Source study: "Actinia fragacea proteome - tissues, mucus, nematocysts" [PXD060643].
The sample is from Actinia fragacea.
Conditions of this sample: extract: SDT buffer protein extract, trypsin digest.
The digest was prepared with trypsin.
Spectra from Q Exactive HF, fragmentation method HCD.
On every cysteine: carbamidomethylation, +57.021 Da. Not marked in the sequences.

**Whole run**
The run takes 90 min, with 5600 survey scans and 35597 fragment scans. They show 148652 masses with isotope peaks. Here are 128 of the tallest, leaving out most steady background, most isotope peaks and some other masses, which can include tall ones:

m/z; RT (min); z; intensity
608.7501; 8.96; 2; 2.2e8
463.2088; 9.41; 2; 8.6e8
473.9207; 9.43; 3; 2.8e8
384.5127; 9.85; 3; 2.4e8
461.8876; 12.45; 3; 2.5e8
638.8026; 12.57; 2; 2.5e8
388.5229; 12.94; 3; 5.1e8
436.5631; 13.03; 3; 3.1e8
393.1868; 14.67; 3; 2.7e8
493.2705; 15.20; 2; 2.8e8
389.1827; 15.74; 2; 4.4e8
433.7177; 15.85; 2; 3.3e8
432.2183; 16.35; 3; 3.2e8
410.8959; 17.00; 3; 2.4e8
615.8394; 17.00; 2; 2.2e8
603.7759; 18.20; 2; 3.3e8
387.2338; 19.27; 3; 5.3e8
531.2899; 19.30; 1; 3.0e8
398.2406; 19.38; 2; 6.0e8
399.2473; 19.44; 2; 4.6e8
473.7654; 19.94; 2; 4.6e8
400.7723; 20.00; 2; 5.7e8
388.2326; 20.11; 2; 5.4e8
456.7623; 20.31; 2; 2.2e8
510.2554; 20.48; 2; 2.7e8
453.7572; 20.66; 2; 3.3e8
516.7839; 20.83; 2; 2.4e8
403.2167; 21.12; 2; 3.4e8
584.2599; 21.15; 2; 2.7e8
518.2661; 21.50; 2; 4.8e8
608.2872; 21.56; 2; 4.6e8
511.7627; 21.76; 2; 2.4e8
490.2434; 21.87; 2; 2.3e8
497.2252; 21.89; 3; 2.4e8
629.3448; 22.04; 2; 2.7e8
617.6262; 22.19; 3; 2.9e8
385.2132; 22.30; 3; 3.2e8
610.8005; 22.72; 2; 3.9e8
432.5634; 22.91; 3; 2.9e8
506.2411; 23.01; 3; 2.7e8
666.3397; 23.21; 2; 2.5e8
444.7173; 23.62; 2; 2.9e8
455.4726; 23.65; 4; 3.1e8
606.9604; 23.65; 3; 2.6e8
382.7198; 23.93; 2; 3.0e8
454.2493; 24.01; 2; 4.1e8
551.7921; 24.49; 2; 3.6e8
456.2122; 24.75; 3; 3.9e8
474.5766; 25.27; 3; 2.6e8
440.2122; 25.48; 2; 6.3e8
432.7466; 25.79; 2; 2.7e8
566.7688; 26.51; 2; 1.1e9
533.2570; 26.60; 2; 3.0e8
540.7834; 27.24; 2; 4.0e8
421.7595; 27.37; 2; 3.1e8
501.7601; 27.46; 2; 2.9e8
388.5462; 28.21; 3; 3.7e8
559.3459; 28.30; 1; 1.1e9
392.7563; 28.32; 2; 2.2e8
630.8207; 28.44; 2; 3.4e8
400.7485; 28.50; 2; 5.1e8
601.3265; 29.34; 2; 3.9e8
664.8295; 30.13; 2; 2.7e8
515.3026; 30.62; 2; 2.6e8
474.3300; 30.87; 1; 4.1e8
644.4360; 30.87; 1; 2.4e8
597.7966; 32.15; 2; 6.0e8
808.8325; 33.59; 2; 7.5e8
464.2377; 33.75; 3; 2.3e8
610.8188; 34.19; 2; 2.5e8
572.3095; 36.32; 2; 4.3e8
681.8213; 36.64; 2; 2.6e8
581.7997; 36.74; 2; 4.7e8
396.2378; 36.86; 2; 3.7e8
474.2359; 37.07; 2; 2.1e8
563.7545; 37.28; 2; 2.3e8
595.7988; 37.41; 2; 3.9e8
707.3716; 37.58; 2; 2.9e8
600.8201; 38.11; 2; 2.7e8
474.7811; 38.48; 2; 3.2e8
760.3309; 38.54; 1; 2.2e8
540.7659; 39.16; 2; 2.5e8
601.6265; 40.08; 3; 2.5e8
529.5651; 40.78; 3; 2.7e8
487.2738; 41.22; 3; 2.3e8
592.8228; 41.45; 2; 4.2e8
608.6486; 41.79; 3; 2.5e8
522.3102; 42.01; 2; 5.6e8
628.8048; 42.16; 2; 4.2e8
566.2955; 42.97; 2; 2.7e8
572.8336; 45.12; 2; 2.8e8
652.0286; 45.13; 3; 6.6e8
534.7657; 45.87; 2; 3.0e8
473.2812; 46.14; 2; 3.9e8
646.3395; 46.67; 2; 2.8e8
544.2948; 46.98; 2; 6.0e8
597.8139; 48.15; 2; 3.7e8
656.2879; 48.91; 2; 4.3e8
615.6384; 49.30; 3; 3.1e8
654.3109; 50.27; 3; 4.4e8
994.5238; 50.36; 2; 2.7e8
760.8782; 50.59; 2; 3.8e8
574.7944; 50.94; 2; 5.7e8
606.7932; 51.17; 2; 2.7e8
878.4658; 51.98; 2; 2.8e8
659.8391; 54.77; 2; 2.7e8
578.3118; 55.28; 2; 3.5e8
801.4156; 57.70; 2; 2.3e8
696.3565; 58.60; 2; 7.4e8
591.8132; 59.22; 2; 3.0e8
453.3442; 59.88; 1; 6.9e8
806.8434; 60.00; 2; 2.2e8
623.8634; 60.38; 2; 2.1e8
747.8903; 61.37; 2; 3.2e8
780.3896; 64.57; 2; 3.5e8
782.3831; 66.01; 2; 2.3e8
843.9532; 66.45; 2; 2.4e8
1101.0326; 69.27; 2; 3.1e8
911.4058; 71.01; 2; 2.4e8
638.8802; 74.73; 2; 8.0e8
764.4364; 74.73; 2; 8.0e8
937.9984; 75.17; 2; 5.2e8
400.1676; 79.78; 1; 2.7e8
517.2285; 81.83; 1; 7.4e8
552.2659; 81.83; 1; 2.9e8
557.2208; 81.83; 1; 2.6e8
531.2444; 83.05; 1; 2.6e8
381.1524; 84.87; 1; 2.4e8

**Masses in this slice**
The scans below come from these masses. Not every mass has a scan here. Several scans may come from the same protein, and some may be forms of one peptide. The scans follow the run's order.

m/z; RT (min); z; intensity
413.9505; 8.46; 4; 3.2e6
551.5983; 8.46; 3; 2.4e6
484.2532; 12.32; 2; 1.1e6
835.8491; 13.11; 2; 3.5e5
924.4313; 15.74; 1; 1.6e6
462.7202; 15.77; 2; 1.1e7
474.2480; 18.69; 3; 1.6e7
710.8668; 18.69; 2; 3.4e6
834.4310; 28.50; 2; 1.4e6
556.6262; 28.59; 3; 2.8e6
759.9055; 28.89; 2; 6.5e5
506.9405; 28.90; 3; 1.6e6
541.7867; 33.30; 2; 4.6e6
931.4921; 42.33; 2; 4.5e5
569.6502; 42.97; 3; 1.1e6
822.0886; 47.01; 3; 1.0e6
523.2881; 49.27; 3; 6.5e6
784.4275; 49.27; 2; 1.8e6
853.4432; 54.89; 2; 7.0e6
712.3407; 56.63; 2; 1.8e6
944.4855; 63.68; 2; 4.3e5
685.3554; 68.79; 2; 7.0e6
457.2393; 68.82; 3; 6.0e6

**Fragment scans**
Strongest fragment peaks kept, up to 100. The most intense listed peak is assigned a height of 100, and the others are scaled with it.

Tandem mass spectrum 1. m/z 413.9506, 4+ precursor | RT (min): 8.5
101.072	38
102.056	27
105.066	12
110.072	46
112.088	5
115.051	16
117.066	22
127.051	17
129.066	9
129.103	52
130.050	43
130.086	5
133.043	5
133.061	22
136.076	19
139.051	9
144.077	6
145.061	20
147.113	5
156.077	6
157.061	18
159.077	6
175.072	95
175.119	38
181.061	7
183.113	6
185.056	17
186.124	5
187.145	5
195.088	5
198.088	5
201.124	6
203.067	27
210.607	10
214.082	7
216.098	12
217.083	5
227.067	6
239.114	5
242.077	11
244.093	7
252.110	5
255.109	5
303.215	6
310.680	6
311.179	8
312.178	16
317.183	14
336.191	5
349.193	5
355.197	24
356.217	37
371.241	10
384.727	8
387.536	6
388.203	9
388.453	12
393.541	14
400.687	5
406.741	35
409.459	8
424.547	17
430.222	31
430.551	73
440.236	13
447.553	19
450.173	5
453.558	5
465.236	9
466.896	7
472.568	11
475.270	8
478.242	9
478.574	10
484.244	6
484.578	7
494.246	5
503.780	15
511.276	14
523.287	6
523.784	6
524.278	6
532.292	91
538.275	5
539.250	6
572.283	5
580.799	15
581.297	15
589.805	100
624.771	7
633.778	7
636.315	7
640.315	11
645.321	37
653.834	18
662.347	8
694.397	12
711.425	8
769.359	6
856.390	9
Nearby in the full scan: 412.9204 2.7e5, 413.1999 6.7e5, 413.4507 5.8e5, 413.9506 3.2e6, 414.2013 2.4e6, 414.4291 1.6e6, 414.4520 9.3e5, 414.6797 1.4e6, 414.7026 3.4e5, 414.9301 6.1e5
Suggested sequence: DSGSQDGGHTPSRPVR - 0.99
Protein: non-specific serine/threonine protein kinase (LOC116293636, A0A6P8HKP4, Actinia tenebrosa)
Peak identities: 101.072 is imm Q | 110.072 is imm H | 112.088 is imm R-NH3 | 115.051 is int. GG | 117.066 is int. SG-CO | 127.051 is int. SG-H2O | 145.061 is int. SG | 175.072 is a2 | 175.119 is y1 | 185.056 is b2-H2O | 186.124 is y3++ | 195.088 is int. GH | 198.088 is int. SQ-H2O | 203.067 is b2 | 216.098 is int. SQ | 239.114 is int. HT | 242.077 is b3-H2O | 244.093 is int. QD | 252.110 is int. GGH | 317.183 is y8+++ | 336.191 is y9+++ | 355.197 is y10+++ | 356.217 is y6++ | 371.241 is y3 | 393.541 is y11+++ | 406.741 is y7++ | 465.236 is y13+++ | 475.270 is y8++ | 484.244 is y14+++ | 484.578 is y14+++ isotope | 503.780 is y9++ | 523.287 is y10-H2O++ | 523.784 is y10-H2O++ isotope | 532.292 is y10++ | 580.799 is y11-H2O++ | 581.297 is y11-NH3++ | 589.805 is y11++ | 645.321 is y12-NH3++ | 653.834 is y12++ | 694.397 is y6-NH3 | 711.425 is y6

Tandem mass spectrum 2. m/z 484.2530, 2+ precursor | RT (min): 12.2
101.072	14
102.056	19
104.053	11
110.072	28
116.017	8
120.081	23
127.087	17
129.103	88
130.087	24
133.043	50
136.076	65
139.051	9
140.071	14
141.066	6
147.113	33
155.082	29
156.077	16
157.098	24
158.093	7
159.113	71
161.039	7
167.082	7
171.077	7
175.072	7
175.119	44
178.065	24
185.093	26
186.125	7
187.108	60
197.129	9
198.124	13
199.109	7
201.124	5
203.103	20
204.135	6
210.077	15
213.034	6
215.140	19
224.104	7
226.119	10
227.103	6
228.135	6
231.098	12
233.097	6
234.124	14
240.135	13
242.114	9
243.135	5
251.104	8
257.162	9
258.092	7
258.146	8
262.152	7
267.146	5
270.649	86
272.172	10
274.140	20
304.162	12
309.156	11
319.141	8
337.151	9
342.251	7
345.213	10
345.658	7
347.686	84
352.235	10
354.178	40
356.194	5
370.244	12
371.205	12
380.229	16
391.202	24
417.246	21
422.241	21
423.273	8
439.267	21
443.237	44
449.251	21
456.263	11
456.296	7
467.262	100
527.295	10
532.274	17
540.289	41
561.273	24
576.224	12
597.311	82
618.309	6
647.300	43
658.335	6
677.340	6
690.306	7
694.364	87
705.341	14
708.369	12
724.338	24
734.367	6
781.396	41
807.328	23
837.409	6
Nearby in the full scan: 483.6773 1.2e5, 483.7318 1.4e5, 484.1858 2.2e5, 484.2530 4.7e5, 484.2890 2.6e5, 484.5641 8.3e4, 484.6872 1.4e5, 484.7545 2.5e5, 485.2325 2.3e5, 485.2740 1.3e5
Suggested sequence: SVSPGPPGNR - 0.99
Protein: non-specific serine/threonine protein kinase (LOC116293636, A0A6P8HKP4, Actinia tenebrosa)
Peak identities: 158.093 is y1-NH3 | 159.113 is a2 | 175.119 is y1 | 187.108 is b2 | 224.104 is int. SPG-H2O | 242.114 is int. SPG | 270.649 is y5++ | 274.140 is b3 | 309.156 is int. GPPG | 347.686 is y7++ | 391.202 is y8++ | 443.237 is y4 | 540.289 is y5 | 597.311 is y6 | 677.340 is y7-NH3 | 694.364 is y7 | 781.396 is y8

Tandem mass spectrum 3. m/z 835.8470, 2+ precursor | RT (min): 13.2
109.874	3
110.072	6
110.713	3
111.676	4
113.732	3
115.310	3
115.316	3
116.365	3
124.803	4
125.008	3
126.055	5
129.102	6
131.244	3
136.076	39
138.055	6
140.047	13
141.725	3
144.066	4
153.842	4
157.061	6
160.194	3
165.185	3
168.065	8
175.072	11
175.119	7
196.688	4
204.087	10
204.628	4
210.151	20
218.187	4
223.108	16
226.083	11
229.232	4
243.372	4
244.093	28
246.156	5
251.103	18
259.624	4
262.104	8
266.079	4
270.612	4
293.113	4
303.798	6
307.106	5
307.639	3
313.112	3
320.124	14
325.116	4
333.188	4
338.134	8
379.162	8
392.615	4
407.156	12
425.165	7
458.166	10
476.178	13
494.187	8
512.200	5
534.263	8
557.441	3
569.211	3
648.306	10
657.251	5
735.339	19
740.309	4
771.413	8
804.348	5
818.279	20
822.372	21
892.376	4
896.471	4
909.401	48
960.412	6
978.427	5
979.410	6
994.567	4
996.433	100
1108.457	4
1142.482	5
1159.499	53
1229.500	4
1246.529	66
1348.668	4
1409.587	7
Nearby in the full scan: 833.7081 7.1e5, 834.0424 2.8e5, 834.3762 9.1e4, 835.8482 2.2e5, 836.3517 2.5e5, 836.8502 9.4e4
Suggested sequence: SSSYSYSSSSNSNSAR - 0.99
Protein: Dystroglycan 1 (LOC116304304, A0A6P8ISK5, Actinia tenebrosa)
Peak identities: 136.076 is imm Y | 157.061 is b2-H2O | 175.072 is b2 | 175.119 is y1 | 223.108 is int. SY-CO | 244.093 is b3-H2O | 246.156 is y2 | 251.103 is int. SY | 262.104 is b3 | 320.124 is int. SSY-H2O | 333.188 is y3 | 338.134 is int. SSY | 407.156 is b4-H2O | 425.165 is b4 | 494.187 is b5-H2O | 512.200 is b5 | 534.263 is y5 | 648.306 is y6 | 657.251 is b6-H2O | 735.339 is y7 | 740.309 is y14-NH3++ | 822.372 is y8 | 892.376 is y9-NH3 | 909.401 is y9 | 978.427 is y10-H2O | 979.410 is y10-NH3 | 996.433 is y10 | 1159.499 is y11 | 1229.500 is y12-NH3 | 1246.529 is y12 | 1409.587 is y13

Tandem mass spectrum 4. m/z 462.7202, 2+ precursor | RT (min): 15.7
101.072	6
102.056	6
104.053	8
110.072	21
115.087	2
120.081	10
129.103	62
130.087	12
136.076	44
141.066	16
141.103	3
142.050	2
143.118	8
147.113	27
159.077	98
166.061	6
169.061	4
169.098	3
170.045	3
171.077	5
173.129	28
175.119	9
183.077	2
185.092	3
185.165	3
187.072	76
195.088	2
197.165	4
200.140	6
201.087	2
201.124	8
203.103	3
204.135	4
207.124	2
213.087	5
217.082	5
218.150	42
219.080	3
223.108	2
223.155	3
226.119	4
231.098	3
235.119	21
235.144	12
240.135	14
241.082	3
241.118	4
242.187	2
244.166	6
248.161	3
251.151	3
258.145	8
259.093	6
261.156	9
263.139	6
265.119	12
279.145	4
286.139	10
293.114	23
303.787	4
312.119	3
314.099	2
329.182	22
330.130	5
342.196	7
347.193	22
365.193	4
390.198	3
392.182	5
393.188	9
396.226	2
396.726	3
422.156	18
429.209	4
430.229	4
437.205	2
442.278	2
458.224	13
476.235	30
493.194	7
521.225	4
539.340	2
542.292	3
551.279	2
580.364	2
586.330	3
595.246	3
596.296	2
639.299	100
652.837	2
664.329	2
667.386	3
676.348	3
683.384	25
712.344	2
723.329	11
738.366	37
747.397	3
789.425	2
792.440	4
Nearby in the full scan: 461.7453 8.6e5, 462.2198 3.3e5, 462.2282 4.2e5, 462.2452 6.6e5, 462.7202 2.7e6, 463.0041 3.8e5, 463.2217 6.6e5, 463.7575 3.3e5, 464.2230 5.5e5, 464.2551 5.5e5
Suggested sequence: DAVYEEAK - 0.99
Protein: protein disulfide-isomerase (LOC116305384, A0A6P8IV09, Actinia tenebrosa)
Peak identities: 102.056 is imm E | 129.103 is y1-H2O | 130.087 is y1-NH3 | 136.076 is imm Y | 147.113 is y1 | 159.077 is a2 | 169.061 is b2-H2O | 183.077 is int. EA-H2O | 187.072 is b2 | 200.140 is y2-H2O | 201.087 is int. EA | 201.124 is y2-NH3 | 218.150 is y2 | 231.098 is int. EE-CO | 235.144 is int. VY-CO | 241.082 is int. EE-H2O | 258.145 is a3 | 259.093 is int. EE | 263.139 is int. VY | 265.119 is int. YE-CO | 286.139 is b3 | 293.114 is int. YE | 312.119 is int. EEA-H2O | 329.182 is y3-H2O | 330.130 is int. EEA | 347.193 is y3 | 392.182 is int. VYE | 422.156 is int. YEE | 458.224 is y4-H2O | 476.235 is y4 | 493.194 is int. YEEA | 521.225 is int. VYEE | 639.299 is y5 | 738.366 is y6

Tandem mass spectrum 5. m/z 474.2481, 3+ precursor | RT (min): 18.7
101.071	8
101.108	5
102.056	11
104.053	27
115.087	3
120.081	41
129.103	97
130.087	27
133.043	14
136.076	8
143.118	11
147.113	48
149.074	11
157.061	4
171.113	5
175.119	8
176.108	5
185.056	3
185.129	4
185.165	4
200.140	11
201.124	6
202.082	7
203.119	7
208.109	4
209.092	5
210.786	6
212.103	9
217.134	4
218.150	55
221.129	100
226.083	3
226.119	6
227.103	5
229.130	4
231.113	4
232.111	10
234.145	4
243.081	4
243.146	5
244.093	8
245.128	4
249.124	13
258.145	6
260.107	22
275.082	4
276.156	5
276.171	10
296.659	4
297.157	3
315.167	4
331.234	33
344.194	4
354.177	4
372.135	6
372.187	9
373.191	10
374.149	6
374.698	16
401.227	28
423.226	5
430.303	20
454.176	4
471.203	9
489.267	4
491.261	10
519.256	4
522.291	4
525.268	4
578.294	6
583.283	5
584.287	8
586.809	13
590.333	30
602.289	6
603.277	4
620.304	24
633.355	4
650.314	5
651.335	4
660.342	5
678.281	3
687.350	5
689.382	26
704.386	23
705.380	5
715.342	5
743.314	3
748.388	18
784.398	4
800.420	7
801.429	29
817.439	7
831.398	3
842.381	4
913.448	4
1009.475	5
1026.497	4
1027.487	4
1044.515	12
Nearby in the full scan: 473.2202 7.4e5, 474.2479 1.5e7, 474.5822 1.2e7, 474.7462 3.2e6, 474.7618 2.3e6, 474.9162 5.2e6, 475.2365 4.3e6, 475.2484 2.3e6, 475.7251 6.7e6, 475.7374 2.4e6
Suggested sequence: TFKNEPNCVIAK - 0.99
Protein: protein disulfide-isomerase (LOC116305384, A0A6P8IV09, Actinia tenebrosa)
Peak identities: 101.108 is imm K | 102.056 is imm E | 120.081 is imm F | 129.103 is y1-H2O | 130.087 is y1-NH3 | 133.043 is imm C(cam) | 147.113 is y1 | 185.129 is int. IA | 200.140 is y2-H2O | 201.124 is y2-NH3 | 209.092 is int. EP-H2O | 212.103 is int. PN | 218.150 is y2 | 221.129 is a2 | 226.083 is int. NE-H2O | 227.103 is int. EP | 231.113 is b2-H2O | 232.111 is int. CV-CO | 243.146 is int. KN | 244.093 is int. NE | 249.124 is b2 | 260.107 is int. CV | 275.082 is int. NC | 276.171 is int. FK | 331.234 is y3 | 354.177 is int. KNE-H2O | 372.135 is int. PNC | 372.187 is int. KNE | 373.191 is int. CVI | 374.149 is int. NCV | 430.303 is y4 | 471.203 is int. PNCV | 491.261 is b4 | 519.256 is int. FKNE | 578.294 is y10-NH3++ | 584.287 is int. PNCVI | 586.809 is y10++ | 590.333 is y5 | 603.277 is b5-NH3 | 620.304 is b5 | 651.335 is y11-H2O++ | 660.342 is y11++ | 687.350 is y6-NH3 | 784.398 is y7-NH3 | 801.429 is y7 | 831.398 is b7 | 913.448 is y8-NH3 | 1026.497 is y9-H2O | 1027.487 is y9-NH3 | 1044.515 is y9

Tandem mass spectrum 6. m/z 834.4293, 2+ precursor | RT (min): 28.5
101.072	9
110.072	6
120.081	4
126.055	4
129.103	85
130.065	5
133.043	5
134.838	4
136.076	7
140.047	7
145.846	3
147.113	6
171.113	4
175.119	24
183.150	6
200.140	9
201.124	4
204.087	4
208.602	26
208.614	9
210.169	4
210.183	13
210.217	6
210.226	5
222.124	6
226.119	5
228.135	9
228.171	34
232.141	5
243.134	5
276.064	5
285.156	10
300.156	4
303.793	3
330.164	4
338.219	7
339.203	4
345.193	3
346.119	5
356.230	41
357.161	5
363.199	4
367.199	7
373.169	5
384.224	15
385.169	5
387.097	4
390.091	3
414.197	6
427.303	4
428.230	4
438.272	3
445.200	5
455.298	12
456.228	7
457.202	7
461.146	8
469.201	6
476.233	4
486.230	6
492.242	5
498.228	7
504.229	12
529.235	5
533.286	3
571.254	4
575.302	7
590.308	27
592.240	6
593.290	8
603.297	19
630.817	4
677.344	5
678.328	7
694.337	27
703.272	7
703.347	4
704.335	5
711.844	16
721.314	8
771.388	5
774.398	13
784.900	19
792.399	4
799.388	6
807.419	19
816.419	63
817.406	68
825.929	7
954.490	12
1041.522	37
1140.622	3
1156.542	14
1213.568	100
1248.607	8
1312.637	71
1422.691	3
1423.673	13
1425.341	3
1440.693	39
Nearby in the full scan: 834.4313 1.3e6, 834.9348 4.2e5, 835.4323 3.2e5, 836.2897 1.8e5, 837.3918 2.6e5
Suggested sequence: VKQVGDSFITTETSR - 0.90
Protein: protein disulfide-isomerase (LOC116305384, A0A6P8IV09, Actinia tenebrosa)
Peak identities: 101.072 is imm Q | 120.081 is imm F | 175.119 is y1 | 200.140 is int. QV-CO | 228.135 is int. QV | 228.171 is b2 | 285.156 is int. QVG | 338.219 is b3-H2O | 339.203 is b3-NH3 | 356.230 is b3 | 363.199 is y3 | 427.303 is a4 | 438.272 is b4-NH3 | 455.298 is b4 | 492.242 is y4 | 593.290 is y5 | 694.337 is y6 | 711.844 is y13-H2O++ | 784.900 is y14++ | 807.419 is y7 | 954.490 is y8 | 1041.522 is y9 | 1156.542 is y10 | 1213.568 is y11 | 1312.637 is y12 | 1422.691 is y13-H2O | 1423.673 is y13-NH3 | 1440.693 is y13

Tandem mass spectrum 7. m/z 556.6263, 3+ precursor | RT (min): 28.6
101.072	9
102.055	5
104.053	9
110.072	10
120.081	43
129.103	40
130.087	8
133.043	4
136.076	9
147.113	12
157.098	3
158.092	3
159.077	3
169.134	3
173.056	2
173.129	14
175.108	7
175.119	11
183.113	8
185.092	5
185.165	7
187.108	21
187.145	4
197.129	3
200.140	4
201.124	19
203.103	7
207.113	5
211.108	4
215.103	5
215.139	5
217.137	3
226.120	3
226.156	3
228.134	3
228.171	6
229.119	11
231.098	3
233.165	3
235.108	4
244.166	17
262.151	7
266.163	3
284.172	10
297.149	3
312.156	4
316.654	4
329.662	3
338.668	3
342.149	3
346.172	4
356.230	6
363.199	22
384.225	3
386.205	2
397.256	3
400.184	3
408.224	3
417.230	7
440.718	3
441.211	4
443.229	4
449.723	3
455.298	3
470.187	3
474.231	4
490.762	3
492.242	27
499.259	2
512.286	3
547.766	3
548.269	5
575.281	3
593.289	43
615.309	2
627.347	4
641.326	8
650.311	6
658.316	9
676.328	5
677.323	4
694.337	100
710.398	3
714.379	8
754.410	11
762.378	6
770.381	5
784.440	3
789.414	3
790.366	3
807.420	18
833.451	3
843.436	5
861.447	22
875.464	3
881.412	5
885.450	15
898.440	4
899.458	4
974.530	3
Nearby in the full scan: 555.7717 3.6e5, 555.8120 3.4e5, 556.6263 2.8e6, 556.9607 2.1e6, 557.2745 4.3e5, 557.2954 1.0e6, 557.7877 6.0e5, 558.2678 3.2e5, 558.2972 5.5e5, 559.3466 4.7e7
Same neutral mass as scan 6, at another charge and at about the same time. Recurring here: that scan's b3, b4, y1, y3, y4, y5, y6 and y7.
Suggested sequence: VKQVGDSFITTETSR - 0.98
Protein: protein disulfide-isomerase (LOC116305384, A0A6P8IV09, Actinia tenebrosa)
Peak identities: 101.072 is imm Q | 102.055 is imm E | 120.081 is imm F | 129.103 is int. VG-CO | 157.098 is int. VG | 158.092 is y1-NH3 | 173.056 is int. GD | 175.108 is int. TT-CO | 175.119 is y1 | 185.092 is int. TT-H2O | 187.145 is int. IT-CO | 197.129 is int. IT-H2O | 200.140 is int. QV-CO | 203.103 is int. TT | 207.113 is int. SF-CO | 215.139 is int. IT | 228.134 is int. QV | 228.171 is b2 | 231.098 is int. TE | 235.108 is int. SF | 262.151 is y2 | 297.149 is y5++ | 338.668 is y6-H2O++ | 346.172 is y3-NH3 | 356.230 is b3 | 363.199 is y3 | 400.184 is int. QVGD | 455.298 is b4 | 474.231 is y4-H2O | 492.242 is y4 | 575.281 is y5-H2O | 593.289 is y5 | 627.347 is b6 | 676.328 is y6-H2O | 694.337 is y6 | 714.379 is b7 | 789.414 is y7-H2O | 807.420 is y7 | 833.451 is a8 | 843.436 is b8-H2O | 861.447 is b8 | 974.530 is b9

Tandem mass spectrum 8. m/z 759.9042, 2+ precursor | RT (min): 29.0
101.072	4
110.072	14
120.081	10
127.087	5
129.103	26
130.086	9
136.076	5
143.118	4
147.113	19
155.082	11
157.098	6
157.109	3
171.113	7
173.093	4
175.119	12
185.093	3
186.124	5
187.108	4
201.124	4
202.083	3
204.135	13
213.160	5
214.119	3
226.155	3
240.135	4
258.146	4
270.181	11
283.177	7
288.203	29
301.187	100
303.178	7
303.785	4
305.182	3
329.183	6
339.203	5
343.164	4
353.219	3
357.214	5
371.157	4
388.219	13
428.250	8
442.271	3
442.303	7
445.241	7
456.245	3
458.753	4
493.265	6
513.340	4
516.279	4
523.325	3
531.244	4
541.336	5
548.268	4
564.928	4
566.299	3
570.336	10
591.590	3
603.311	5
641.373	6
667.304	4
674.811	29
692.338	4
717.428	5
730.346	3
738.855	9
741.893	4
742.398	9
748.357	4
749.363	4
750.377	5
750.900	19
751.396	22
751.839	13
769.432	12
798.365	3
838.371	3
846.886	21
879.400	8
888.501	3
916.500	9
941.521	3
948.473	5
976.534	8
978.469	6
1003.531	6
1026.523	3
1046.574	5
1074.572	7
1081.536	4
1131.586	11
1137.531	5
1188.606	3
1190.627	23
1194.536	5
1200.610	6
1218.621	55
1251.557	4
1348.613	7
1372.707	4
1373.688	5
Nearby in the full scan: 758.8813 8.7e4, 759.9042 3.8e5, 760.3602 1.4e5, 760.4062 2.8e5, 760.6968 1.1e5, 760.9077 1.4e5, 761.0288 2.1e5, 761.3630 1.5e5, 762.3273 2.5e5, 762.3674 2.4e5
Suggested sequence: RSNVLAQFSAGSPGK - 0.99
Protein: protein disulfide-isomerase (LOC116305384, A0A6P8IV09, Actinia tenebrosa)
Peak identities: 101.072 is imm Q | 120.081 is imm F | 127.087 is int. PG-CO | 129.103 is y1-H2O | 130.086 is y1-NH3 | 147.113 is y1 | 155.082 is int. PG | 157.098 is int. SP-CO | 185.093 is int. SP | 186.124 is y2-H2O | 187.108 is y2-NH3 | 202.083 is int. SN | 204.135 is y2 | 213.160 is int. VL | 214.119 is int. NV | 283.177 is y3-H2O | 301.187 is y3 | 388.219 is y4 | 445.241 is y5 | 458.753 is b8++ | 493.265 is b9-H2O++ | 516.279 is y6 | 566.299 is b11++ | 570.336 is b5 | 603.311 is y7 | 641.373 is b6 | 750.377 is y8 | 750.900 is parent-H2O++ | 751.396 is parent-NH3++ | 769.432 is b7 | 888.501 is a8 | 916.500 is b8 | 1003.531 is b9 | 1046.574 is a10 | 1074.572 is b10 | 1131.586 is b11 | 1190.627 is a12 | 1200.610 is b12-H2O | 1218.621 is b12 | 1372.707 is b14

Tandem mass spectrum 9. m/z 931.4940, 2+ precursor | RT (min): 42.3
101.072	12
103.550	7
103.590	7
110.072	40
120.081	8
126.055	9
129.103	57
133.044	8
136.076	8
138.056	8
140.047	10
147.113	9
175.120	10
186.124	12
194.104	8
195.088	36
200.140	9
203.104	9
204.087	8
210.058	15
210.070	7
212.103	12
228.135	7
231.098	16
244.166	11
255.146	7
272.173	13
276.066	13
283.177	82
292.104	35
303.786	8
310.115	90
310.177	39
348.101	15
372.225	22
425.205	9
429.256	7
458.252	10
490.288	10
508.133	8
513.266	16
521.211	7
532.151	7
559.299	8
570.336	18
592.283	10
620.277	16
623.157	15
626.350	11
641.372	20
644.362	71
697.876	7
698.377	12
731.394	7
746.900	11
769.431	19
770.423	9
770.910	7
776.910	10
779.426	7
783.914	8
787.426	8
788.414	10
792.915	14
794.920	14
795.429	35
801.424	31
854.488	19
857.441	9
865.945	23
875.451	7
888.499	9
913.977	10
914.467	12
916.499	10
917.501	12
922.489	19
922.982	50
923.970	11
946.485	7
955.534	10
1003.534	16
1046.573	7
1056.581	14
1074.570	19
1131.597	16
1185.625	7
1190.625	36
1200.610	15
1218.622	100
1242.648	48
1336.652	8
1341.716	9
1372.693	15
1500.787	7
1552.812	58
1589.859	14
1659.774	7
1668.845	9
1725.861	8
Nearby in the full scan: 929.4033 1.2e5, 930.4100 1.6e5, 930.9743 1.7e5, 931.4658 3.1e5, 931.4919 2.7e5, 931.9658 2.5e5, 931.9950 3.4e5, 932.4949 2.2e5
Compared with scan 8, the neutral mass is about 343.18 Da heavier. Shared peaks include that scan's b6, b7, b8, b9, b10, b11, b12 and b14. Shifted by that mass: that scan's y1 to 490.288 (y4 here), y3 to 644.362 (y6 here), y4 to 731.394 (y7 here), y5 to 788.414 (y8 here), y7 to 946.485 (y10 here).
Suggested sequence: RSNVLAQFSAGSPGKTEL - 0.99
Protein: protein disulfide-isomerase (LOC116305384, A0A6P8IV09, Actinia tenebrosa)
Peak identities: 101.072 is imm Q | 120.081 is imm F | 283.177 is int. PGK | 490.288 is y4 | 513.266 is int. PGKTE | 570.336 is b5 | 626.350 is y6-H2O | 641.372 is b6 | 644.362 is y6 | 731.394 is y7 | 769.431 is b7 | 788.414 is y8 | 792.915 is b16-NH3++ | 801.424 is b16++ | 865.945 is b17++ | 888.499 is a8 | 916.499 is b8 | 922.489 is parent-H2O++ | 922.982 is parent-NH3++ | 946.485 is y10 | 1003.534 is b9 | 1046.573 is a10 | 1074.570 is b10 | 1131.597 is b11 | 1190.625 is a12 | 1200.610 is b12-H2O | 1218.622 is b12 | 1372.693 is b14 | 1500.787 is b15

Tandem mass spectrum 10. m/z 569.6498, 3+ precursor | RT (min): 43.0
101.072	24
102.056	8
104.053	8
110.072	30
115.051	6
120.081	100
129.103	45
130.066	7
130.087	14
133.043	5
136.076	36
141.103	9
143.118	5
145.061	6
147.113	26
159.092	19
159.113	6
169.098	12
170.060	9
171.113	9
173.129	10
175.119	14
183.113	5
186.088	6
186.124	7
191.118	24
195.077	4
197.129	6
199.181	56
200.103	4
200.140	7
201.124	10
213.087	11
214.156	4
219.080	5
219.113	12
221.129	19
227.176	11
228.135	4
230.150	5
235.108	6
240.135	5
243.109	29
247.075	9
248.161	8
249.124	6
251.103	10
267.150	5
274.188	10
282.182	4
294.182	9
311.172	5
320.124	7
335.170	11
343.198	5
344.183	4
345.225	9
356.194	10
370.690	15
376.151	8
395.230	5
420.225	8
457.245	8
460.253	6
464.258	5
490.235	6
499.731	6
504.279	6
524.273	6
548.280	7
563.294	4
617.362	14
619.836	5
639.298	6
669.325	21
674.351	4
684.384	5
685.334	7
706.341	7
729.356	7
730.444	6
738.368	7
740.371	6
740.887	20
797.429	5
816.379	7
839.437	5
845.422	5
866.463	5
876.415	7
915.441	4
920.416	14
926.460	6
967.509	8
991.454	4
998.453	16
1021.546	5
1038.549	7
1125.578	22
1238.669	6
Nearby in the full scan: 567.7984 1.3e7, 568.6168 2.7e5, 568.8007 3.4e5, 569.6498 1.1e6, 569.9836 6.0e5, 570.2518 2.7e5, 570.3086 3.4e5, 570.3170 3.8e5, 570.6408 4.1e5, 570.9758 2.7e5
Suggested sequence: LLGGQISASK[Methyl]VDEFTK - 0.65
Protein: protein disulfide-isomerase (LOC116305384, A0A6P8IV09, Actinia tenebrosa), if the peptide is right
Peak identities: 101.072 is imm Q | 102.056 is imm E | 120.081 is imm F | 129.103 is y1-H2O | 130.087 is y1-NH3 | 147.113 is y1 | 199.181 is a2 | 227.176 is b2 | 228.135 is int. LGG | 230.150 is y2-H2O | 243.109 is int. GGQ | 248.161 is y2 | 356.194 is int. LGGQ | 395.230 is y3 | 524.273 is y4 | 563.294 is y10++ | 619.836 is y11++ | 639.298 is y5 | 738.368 is y6 | 740.887 is y14++ | 797.429 is y15++ | 967.509 is y8 | 1038.549 is y9 | 1125.578 is y10 | 1238.669 is y11

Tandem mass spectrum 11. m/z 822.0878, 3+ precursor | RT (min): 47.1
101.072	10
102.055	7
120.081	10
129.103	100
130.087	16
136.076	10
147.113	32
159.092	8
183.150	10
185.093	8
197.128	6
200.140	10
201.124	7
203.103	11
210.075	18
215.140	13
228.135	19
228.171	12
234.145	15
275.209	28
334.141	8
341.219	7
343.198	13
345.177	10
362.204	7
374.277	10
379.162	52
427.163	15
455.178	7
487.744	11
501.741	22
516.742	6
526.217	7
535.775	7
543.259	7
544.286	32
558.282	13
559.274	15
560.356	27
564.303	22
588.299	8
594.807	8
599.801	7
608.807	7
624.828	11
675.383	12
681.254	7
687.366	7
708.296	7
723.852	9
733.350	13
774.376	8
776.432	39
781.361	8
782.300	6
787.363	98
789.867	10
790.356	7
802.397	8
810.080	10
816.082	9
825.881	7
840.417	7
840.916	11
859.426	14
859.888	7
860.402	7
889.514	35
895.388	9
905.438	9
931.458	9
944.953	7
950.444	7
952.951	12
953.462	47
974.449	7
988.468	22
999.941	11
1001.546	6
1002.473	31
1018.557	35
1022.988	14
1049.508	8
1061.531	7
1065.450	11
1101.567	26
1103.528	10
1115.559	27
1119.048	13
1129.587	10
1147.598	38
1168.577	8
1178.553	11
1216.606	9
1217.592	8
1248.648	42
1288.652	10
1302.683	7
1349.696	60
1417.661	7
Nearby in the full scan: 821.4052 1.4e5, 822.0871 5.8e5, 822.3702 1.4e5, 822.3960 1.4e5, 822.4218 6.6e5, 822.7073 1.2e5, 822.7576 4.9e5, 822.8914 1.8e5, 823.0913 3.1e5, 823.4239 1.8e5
Suggested sequence: no confident match

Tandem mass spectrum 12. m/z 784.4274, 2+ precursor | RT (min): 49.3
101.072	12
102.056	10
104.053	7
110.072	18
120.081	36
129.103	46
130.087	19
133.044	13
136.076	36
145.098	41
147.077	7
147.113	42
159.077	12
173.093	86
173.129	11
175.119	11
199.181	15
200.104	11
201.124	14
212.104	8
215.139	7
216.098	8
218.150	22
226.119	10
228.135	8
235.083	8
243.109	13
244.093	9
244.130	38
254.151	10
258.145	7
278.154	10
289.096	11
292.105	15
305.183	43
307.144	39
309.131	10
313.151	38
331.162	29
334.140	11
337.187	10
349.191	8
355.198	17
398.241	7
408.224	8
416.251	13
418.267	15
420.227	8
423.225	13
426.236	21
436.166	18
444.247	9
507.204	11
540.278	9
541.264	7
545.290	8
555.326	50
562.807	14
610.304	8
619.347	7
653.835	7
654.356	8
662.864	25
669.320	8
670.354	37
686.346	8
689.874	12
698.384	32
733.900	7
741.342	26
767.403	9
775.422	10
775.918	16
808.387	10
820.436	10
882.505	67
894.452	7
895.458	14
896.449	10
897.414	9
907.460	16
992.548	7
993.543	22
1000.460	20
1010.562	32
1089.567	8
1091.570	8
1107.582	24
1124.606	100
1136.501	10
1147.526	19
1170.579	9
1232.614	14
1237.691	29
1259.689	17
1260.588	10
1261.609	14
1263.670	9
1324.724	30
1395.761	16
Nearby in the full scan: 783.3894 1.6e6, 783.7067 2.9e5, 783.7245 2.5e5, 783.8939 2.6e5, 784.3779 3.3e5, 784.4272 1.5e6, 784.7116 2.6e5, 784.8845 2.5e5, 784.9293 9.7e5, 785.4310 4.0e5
Suggested sequence: TAASLNQVLDHLSAK - 0.99
Protein: non-specific serine/threonine protein kinase (LOC116293636, A0A6P8HKP4, Actinia tenebrosa)
Peak identities: 101.072 is imm Q | 110.072 is imm H | 129.103 is y1-H2O | 130.087 is y1-NH3 | 145.098 is a2 | 147.113 is y1 | 159.077 is int. AS | 173.093 is b2 | 201.124 is y2-NH3 | 218.150 is y2 | 226.119 is b3-H2O | 228.135 is int. LN | 243.109 is int. NQ | 244.130 is b3 | 305.183 is y3 | 313.151 is b4-H2O | 331.162 is b4 | 416.251 is a5 | 418.267 is y4 | 426.236 is b5-H2O | 444.247 is b5 | 540.278 is b6-H2O | 541.264 is b6-NH3 | 555.326 is y5 | 562.807 is y10++ | 619.347 is y11++ | 654.356 is y12-NH3++ | 662.864 is y12++ | 669.320 is b7-NH3 | 670.354 is y6 | 686.346 is b7 | 689.874 is y13-NH3++ | 698.384 is y13++ | 733.900 is y14++ | 767.403 is b8-H2O | 775.422 is parent-H2O++ | 775.918 is parent-NH3++ | 882.505 is y8 | 992.548 is y9-H2O | 993.543 is y9-NH3 | 1010.562 is y9 | 1107.582 is y10-NH3 | 1124.606 is y10 | 1237.691 is y11 | 1263.670 is b12 | 1324.724 is y12 | 1395.761 is y13

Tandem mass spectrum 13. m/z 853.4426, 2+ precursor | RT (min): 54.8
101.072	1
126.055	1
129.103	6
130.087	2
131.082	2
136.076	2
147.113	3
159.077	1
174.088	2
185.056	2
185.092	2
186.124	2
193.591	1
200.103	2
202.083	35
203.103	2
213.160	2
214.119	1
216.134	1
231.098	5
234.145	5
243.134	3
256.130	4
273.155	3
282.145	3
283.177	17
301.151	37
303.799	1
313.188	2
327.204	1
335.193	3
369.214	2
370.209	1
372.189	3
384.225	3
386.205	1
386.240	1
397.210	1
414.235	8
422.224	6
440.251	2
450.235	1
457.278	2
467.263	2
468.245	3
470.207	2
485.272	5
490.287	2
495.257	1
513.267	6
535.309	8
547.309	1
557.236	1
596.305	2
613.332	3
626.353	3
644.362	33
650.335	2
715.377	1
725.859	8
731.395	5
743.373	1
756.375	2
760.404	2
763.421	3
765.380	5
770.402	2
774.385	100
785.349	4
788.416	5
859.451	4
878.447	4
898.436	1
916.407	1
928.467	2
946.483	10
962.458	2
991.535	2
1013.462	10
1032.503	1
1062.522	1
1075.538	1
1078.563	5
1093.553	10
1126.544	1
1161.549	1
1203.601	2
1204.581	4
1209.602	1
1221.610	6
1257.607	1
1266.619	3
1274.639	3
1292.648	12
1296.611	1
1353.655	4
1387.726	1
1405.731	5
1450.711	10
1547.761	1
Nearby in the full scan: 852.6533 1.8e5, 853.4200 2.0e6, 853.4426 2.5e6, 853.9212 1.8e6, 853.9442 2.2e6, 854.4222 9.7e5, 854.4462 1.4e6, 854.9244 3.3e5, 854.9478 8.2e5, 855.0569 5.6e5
Compared with scan 9, this peptide measures about 156.10 Da lighter. Shared peaks include that scan's y4, y6, y7, y8 and y10. Moved by the same mass: scan 9's b5 to 414.235 (b4 here), b6 to 485.272 (b5 here), b7 to 613.332 (b6 here), b8 to 760.404 (b7 here), b12 to 1062.522 (b11 here).
Suggested sequence: SNVLAQFSAGSPGKTEL - 0.99
Protein: protein disulfide-isomerase (LOC116305384, A0A6P8IV09, Actinia tenebrosa)
Peak identities: 101.072 is imm Q | 131.082 is int. SA-CO | 159.077 is int. SA | 174.088 is a2 | 185.056 is b2-NH3 | 185.092 is int. SP | 186.124 is int. GK | 200.103 is int. AQ | 202.083 is b2 | 203.103 is int. TE-CO | 213.160 is int. VL | 214.119 is int. NV | 231.098 is int. TE | 243.134 is y2-H2O | 273.155 is a3 | 283.177 is int. PGK | 301.151 is b3 | 313.188 is int. LAQ | 327.204 is int. NVL | 370.209 is int. SPGK | 384.225 is int. PGKT | 386.240 is a4 | 397.210 is b4-NH3 | 414.235 is b4 | 457.278 is a5 | 467.263 is b5-H2O | 468.245 is b5-NH3 | 485.272 is b5 | 490.287 is y4 | 513.267 is int. PGKTE | 547.309 is y5 | 596.305 is b6-NH3 | 613.332 is b6 | 626.353 is y6-H2O | 644.362 is y6 | 731.395 is y7 | 743.373 is b7-NH3 | 760.404 is b7 | 770.402 is y8-H2O | 788.416 is y8 | 859.451 is y9 | 928.467 is y10-H2O | 946.483 is y10 | 1062.522 is b11 | 1075.538 is y11-H2O | 1093.553 is y11 | 1203.601 is y12-H2O | 1204.581 is y12-NH3 | 1221.610 is y12 | 1274.639 is y13-H2O | 1292.648 is y13 | 1387.726 is y14-H2O | 1405.731 is y14

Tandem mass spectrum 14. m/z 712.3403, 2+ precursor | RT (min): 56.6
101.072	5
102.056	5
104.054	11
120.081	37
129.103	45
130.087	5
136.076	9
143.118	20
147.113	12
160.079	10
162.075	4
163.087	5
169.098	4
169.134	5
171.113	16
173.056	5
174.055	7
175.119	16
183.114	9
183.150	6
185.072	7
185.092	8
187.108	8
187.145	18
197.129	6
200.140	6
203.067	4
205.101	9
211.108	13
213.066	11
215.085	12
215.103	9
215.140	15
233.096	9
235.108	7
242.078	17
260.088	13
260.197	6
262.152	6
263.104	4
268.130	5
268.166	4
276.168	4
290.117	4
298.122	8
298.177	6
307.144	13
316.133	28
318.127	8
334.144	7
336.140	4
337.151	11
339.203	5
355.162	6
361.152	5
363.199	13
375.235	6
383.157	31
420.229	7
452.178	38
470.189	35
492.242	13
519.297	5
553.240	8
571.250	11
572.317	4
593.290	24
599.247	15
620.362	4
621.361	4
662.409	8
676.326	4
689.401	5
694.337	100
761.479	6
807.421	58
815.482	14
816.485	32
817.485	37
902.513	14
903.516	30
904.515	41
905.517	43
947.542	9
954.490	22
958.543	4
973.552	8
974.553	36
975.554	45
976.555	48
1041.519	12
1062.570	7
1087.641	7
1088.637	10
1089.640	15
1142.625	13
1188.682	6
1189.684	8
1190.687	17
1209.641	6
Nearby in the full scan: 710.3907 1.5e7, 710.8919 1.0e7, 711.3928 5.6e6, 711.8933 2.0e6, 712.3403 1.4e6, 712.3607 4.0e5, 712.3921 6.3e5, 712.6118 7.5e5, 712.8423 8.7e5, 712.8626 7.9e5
Relative to scan 6, this peptide measures about 244.18 Da lighter. The peaks in common include that scan's y1, y3, y4, y5, y6, y7, y8 and y9.
Suggested sequence: [Gln->pyro-Glu]-QVGDSFITTETSR - 0.99
Protein: protein disulfide-isomerase (LOC116305384, A0A6P8IV09, Actinia tenebrosa)
Peak identities: 101.072 is imm Q | 102.056 is imm E | 120.081 is imm F | 175.119 is y1 | 183.114 is a2 | 211.108 is b2 | 242.078 is int. GDS-H2O | 260.088 is int. GDS | 262.152 is y2 | 268.130 is b3 | 318.127 is int. ETS | 355.162 is a4 | 363.199 is y3 | 383.157 is b4 | 452.178 is b5-H2O | 470.189 is b5 | 492.242 is y4 | 593.290 is y5 | 599.247 is b6-H2O | 676.326 is y6-H2O | 694.337 is y6 | 807.421 is y7 | 954.490 is y8 | 1041.519 is y9

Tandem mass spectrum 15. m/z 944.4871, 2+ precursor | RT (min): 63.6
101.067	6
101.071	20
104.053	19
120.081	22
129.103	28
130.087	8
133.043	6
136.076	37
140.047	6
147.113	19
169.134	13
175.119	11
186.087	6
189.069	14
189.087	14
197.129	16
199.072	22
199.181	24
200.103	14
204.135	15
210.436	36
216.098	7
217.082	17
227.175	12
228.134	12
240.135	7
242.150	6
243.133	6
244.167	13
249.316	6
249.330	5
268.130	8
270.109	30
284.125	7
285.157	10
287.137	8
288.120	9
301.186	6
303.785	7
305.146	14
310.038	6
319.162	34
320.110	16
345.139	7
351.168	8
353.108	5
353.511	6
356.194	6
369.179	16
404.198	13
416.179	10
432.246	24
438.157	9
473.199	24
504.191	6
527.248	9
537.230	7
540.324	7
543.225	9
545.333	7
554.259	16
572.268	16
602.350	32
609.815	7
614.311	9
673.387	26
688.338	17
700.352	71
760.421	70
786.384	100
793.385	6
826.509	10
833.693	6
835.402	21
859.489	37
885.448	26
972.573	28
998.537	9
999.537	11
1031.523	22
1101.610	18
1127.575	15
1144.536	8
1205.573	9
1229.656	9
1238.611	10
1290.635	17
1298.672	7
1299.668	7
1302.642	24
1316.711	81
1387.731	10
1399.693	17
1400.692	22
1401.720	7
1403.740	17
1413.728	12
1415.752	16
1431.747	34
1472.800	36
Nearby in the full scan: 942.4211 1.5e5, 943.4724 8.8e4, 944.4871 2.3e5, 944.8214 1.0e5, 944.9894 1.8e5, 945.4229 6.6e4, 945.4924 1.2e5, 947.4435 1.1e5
Suggested sequence: DTAQGVSQELVSAGLIDGK - 0.99
Protein: non-specific serine/threonine protein kinase (LOC116300045, A0A6P8IBI6, Actinia tenebrosa)
Peak identities: 101.071 is imm Q | 129.103 is y1-H2O | 130.087 is y1-NH3 | 147.113 is y1 | 189.087 is a2 | 199.072 is b2-H2O | 204.135 is y2 | 216.098 is int. SAG | 217.082 is b2 | 242.150 is int. AGL | 270.109 is b3-H2O | 285.157 is int. QGV | 288.120 is b3 | 319.162 is y3 | 345.139 is int. SQE | 356.194 is int. AQGV | 416.179 is b4 | 432.246 is y4 | 473.199 is b5 | 545.333 is y5 | 554.259 is b6-H2O | 572.268 is b6 | 602.350 is y6 | 673.387 is y7 | 760.421 is y8 | 859.489 is y9 | 972.573 is y10 | 1101.610 is y11 | 1299.668 is y13-NH3 | 1316.711 is y13 | 1472.800 is y15
Further peaks fit a co-eluting peptide: MGMYNYELVPGIDCPK [z=2] - 189.069 is b2 | 244.167 is y2 | 320.110 is b3 | 404.198 is y3 | 786.384 is y7 | 885.448 is y8 | 998.537 is y9 | 1127.575 is y10 | 1290.635 is y11

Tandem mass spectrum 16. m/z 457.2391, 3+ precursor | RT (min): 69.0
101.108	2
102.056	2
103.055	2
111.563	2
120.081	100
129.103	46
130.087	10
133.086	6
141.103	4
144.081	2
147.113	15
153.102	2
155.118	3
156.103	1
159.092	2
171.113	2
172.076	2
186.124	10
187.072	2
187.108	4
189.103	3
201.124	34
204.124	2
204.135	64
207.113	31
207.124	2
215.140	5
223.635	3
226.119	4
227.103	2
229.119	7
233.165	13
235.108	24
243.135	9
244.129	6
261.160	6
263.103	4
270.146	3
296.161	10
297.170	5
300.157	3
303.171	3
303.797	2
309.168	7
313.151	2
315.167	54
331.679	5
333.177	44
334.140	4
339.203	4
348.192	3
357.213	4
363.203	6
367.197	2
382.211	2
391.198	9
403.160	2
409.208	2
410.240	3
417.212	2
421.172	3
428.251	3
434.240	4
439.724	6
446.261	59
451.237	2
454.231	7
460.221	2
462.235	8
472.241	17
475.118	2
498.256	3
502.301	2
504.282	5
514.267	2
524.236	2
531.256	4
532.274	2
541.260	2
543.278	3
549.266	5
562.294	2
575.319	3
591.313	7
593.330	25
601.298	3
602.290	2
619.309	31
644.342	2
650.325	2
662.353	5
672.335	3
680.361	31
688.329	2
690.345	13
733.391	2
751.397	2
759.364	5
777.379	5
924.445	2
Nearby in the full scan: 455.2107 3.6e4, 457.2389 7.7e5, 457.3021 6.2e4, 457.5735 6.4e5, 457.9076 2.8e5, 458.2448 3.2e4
Suggested sequence: DLKDFASFIEGK - 0.99
Protein: protein disulfide-isomerase (LOC116305384, A0A6P8IV09, Actinia tenebrosa)
Peak identities: 101.108 is imm K | 102.056 is imm E | 120.081 is imm F | 129.103 is y1-H2O | 130.087 is y1-NH3 | 147.113 is y1 | 186.124 is y2-H2O | 187.072 is int. EG | 187.108 is y2-NH3 | 201.124 is a2 | 204.135 is y2 | 207.113 is int. SF-CO | 215.140 is int. IE-CO | 223.635 is y4++ | 229.119 is b2 | 233.165 is int. FI-CO | 235.108 is int. SF | 243.135 is int. IE | 244.129 is int. KD | 261.160 is int. FI | 263.103 is int. DF | 297.170 is y5++ | 300.157 is int. IEG | 315.167 is y3-H2O | 331.679 is y6-H2O++ | 333.177 is y3 | 334.140 is int. DFA | 339.203 is b3-H2O | 348.192 is int. SFI | 357.213 is b3 | 367.197 is y7-H2O++ | 391.198 is int. KDF | 421.172 is int. DFAS | 428.251 is y4-H2O | 446.261 is y4 | 451.237 is parent-H2O+++ | 454.231 is b4-H2O | 462.235 is int. KDFA | 472.241 is b4 | 504.282 is int. LKDF | 562.294 is y10-H2O++ | 575.319 is y5-H2O | 591.313 is a5 | 593.330 is y5 | 601.298 is b5-H2O | 619.309 is b5 | 662.353 is y6-H2O | 672.335 is b6-H2O | 680.361 is y6 | 690.345 is b6 | 733.391 is y7-H2O | 751.397 is y7 | 759.364 is b7-H2O | 777.379 is b7 | 924.445 is b8

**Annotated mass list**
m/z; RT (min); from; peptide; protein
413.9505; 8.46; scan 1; DSGSQDGGHTPSRPVR; non-specific serine/threonine protein kinase (A0A6P8HKP4)
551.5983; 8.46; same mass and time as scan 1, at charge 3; DSGSQDGGHTPSRPVR; non-specific serine/threonine protein kinase (A0A6P8HKP4)
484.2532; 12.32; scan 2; SVSPGPPGNR; non-specific serine/threonine protein kinase (A0A6P8HKP4)
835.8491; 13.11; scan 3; SSSYSYSSSSNSNSAR; Dystroglycan 1 (A0A6P8ISK5)
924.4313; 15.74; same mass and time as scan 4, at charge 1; DAVYEEAK; protein disulfide-isomerase (A0A6P8IV09)
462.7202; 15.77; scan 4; DAVYEEAK; protein disulfide-isomerase (A0A6P8IV09)
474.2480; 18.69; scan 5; TFKNEPNCVIAK; protein disulfide-isomerase (A0A6P8IV09)
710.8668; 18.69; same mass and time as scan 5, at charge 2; TFKNEPNCVIAK; protein disulfide-isomerase (A0A6P8IV09)
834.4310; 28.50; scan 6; VKQVGDSFITTETSR; protein disulfide-isomerase (A0A6P8IV09)
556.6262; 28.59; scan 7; VKQVGDSFITTETSR; protein disulfide-isomerase (A0A6P8IV09)
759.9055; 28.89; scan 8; RSNVLAQFSAGSPGK; protein disulfide-isomerase (A0A6P8IV09)
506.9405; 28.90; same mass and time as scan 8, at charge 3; RSNVLAQFSAGSPGK; protein disulfide-isomerase (A0A6P8IV09)
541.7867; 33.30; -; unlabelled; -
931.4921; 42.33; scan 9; RSNVLAQFSAGSPGKTEL; protein disulfide-isomerase (A0A6P8IV09)
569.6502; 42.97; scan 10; LLGGQISASK[Methyl]VDEFTK (uncertain); protein disulfide-isomerase (A0A6P8IV09), if the peptide is right
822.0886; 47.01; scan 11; unlabelled; -
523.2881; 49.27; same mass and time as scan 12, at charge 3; TAASLNQVLDHLSAK; non-specific serine/threonine protein kinase (A0A6P8HKP4)
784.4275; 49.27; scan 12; TAASLNQVLDHLSAK; non-specific serine/threonine protein kinase (A0A6P8HKP4)
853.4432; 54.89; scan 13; SNVLAQFSAGSPGKTEL; protein disulfide-isomerase (A0A6P8IV09)
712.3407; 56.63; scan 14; [Gln->pyro-Glu]-QVGDSFITTETSR; protein disulfide-isomerase (A0A6P8IV09)
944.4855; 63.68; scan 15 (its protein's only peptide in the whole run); DTAQGVSQELVSAGLIDGK; non-specific serine/threonine protein kinase (A0A6P8IBI6) (rests on one peptide)
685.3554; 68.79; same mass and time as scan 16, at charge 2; DLKDFASFIEGK; protein disulfide-isomerase (A0A6P8IV09)
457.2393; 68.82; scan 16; DLKDFASFIEGK; protein disulfide-isomerase (A0A6P8IV09)

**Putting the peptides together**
- Scans 1, 2 and 12: 3 peptides of non-specific serine/threonine protein kinase (LOC116293636, A0A6P8HKP4, Actinia tenebrosa). These scans cover residues 200-214, 293-308 and 324-333 of its 1114 residues.
- Scans 4, 5, 6, 7, 8, 9, 13, 14 and 16: 8 peptides of protein disulfide-isomerase (LOC116305384, A0A6P8IV09, Actinia tenebrosa). These scans cover residues 118-129, 187-198, 284-291, 313-327 and 347-364 of its 364 residues. Scan 10 may belong here too.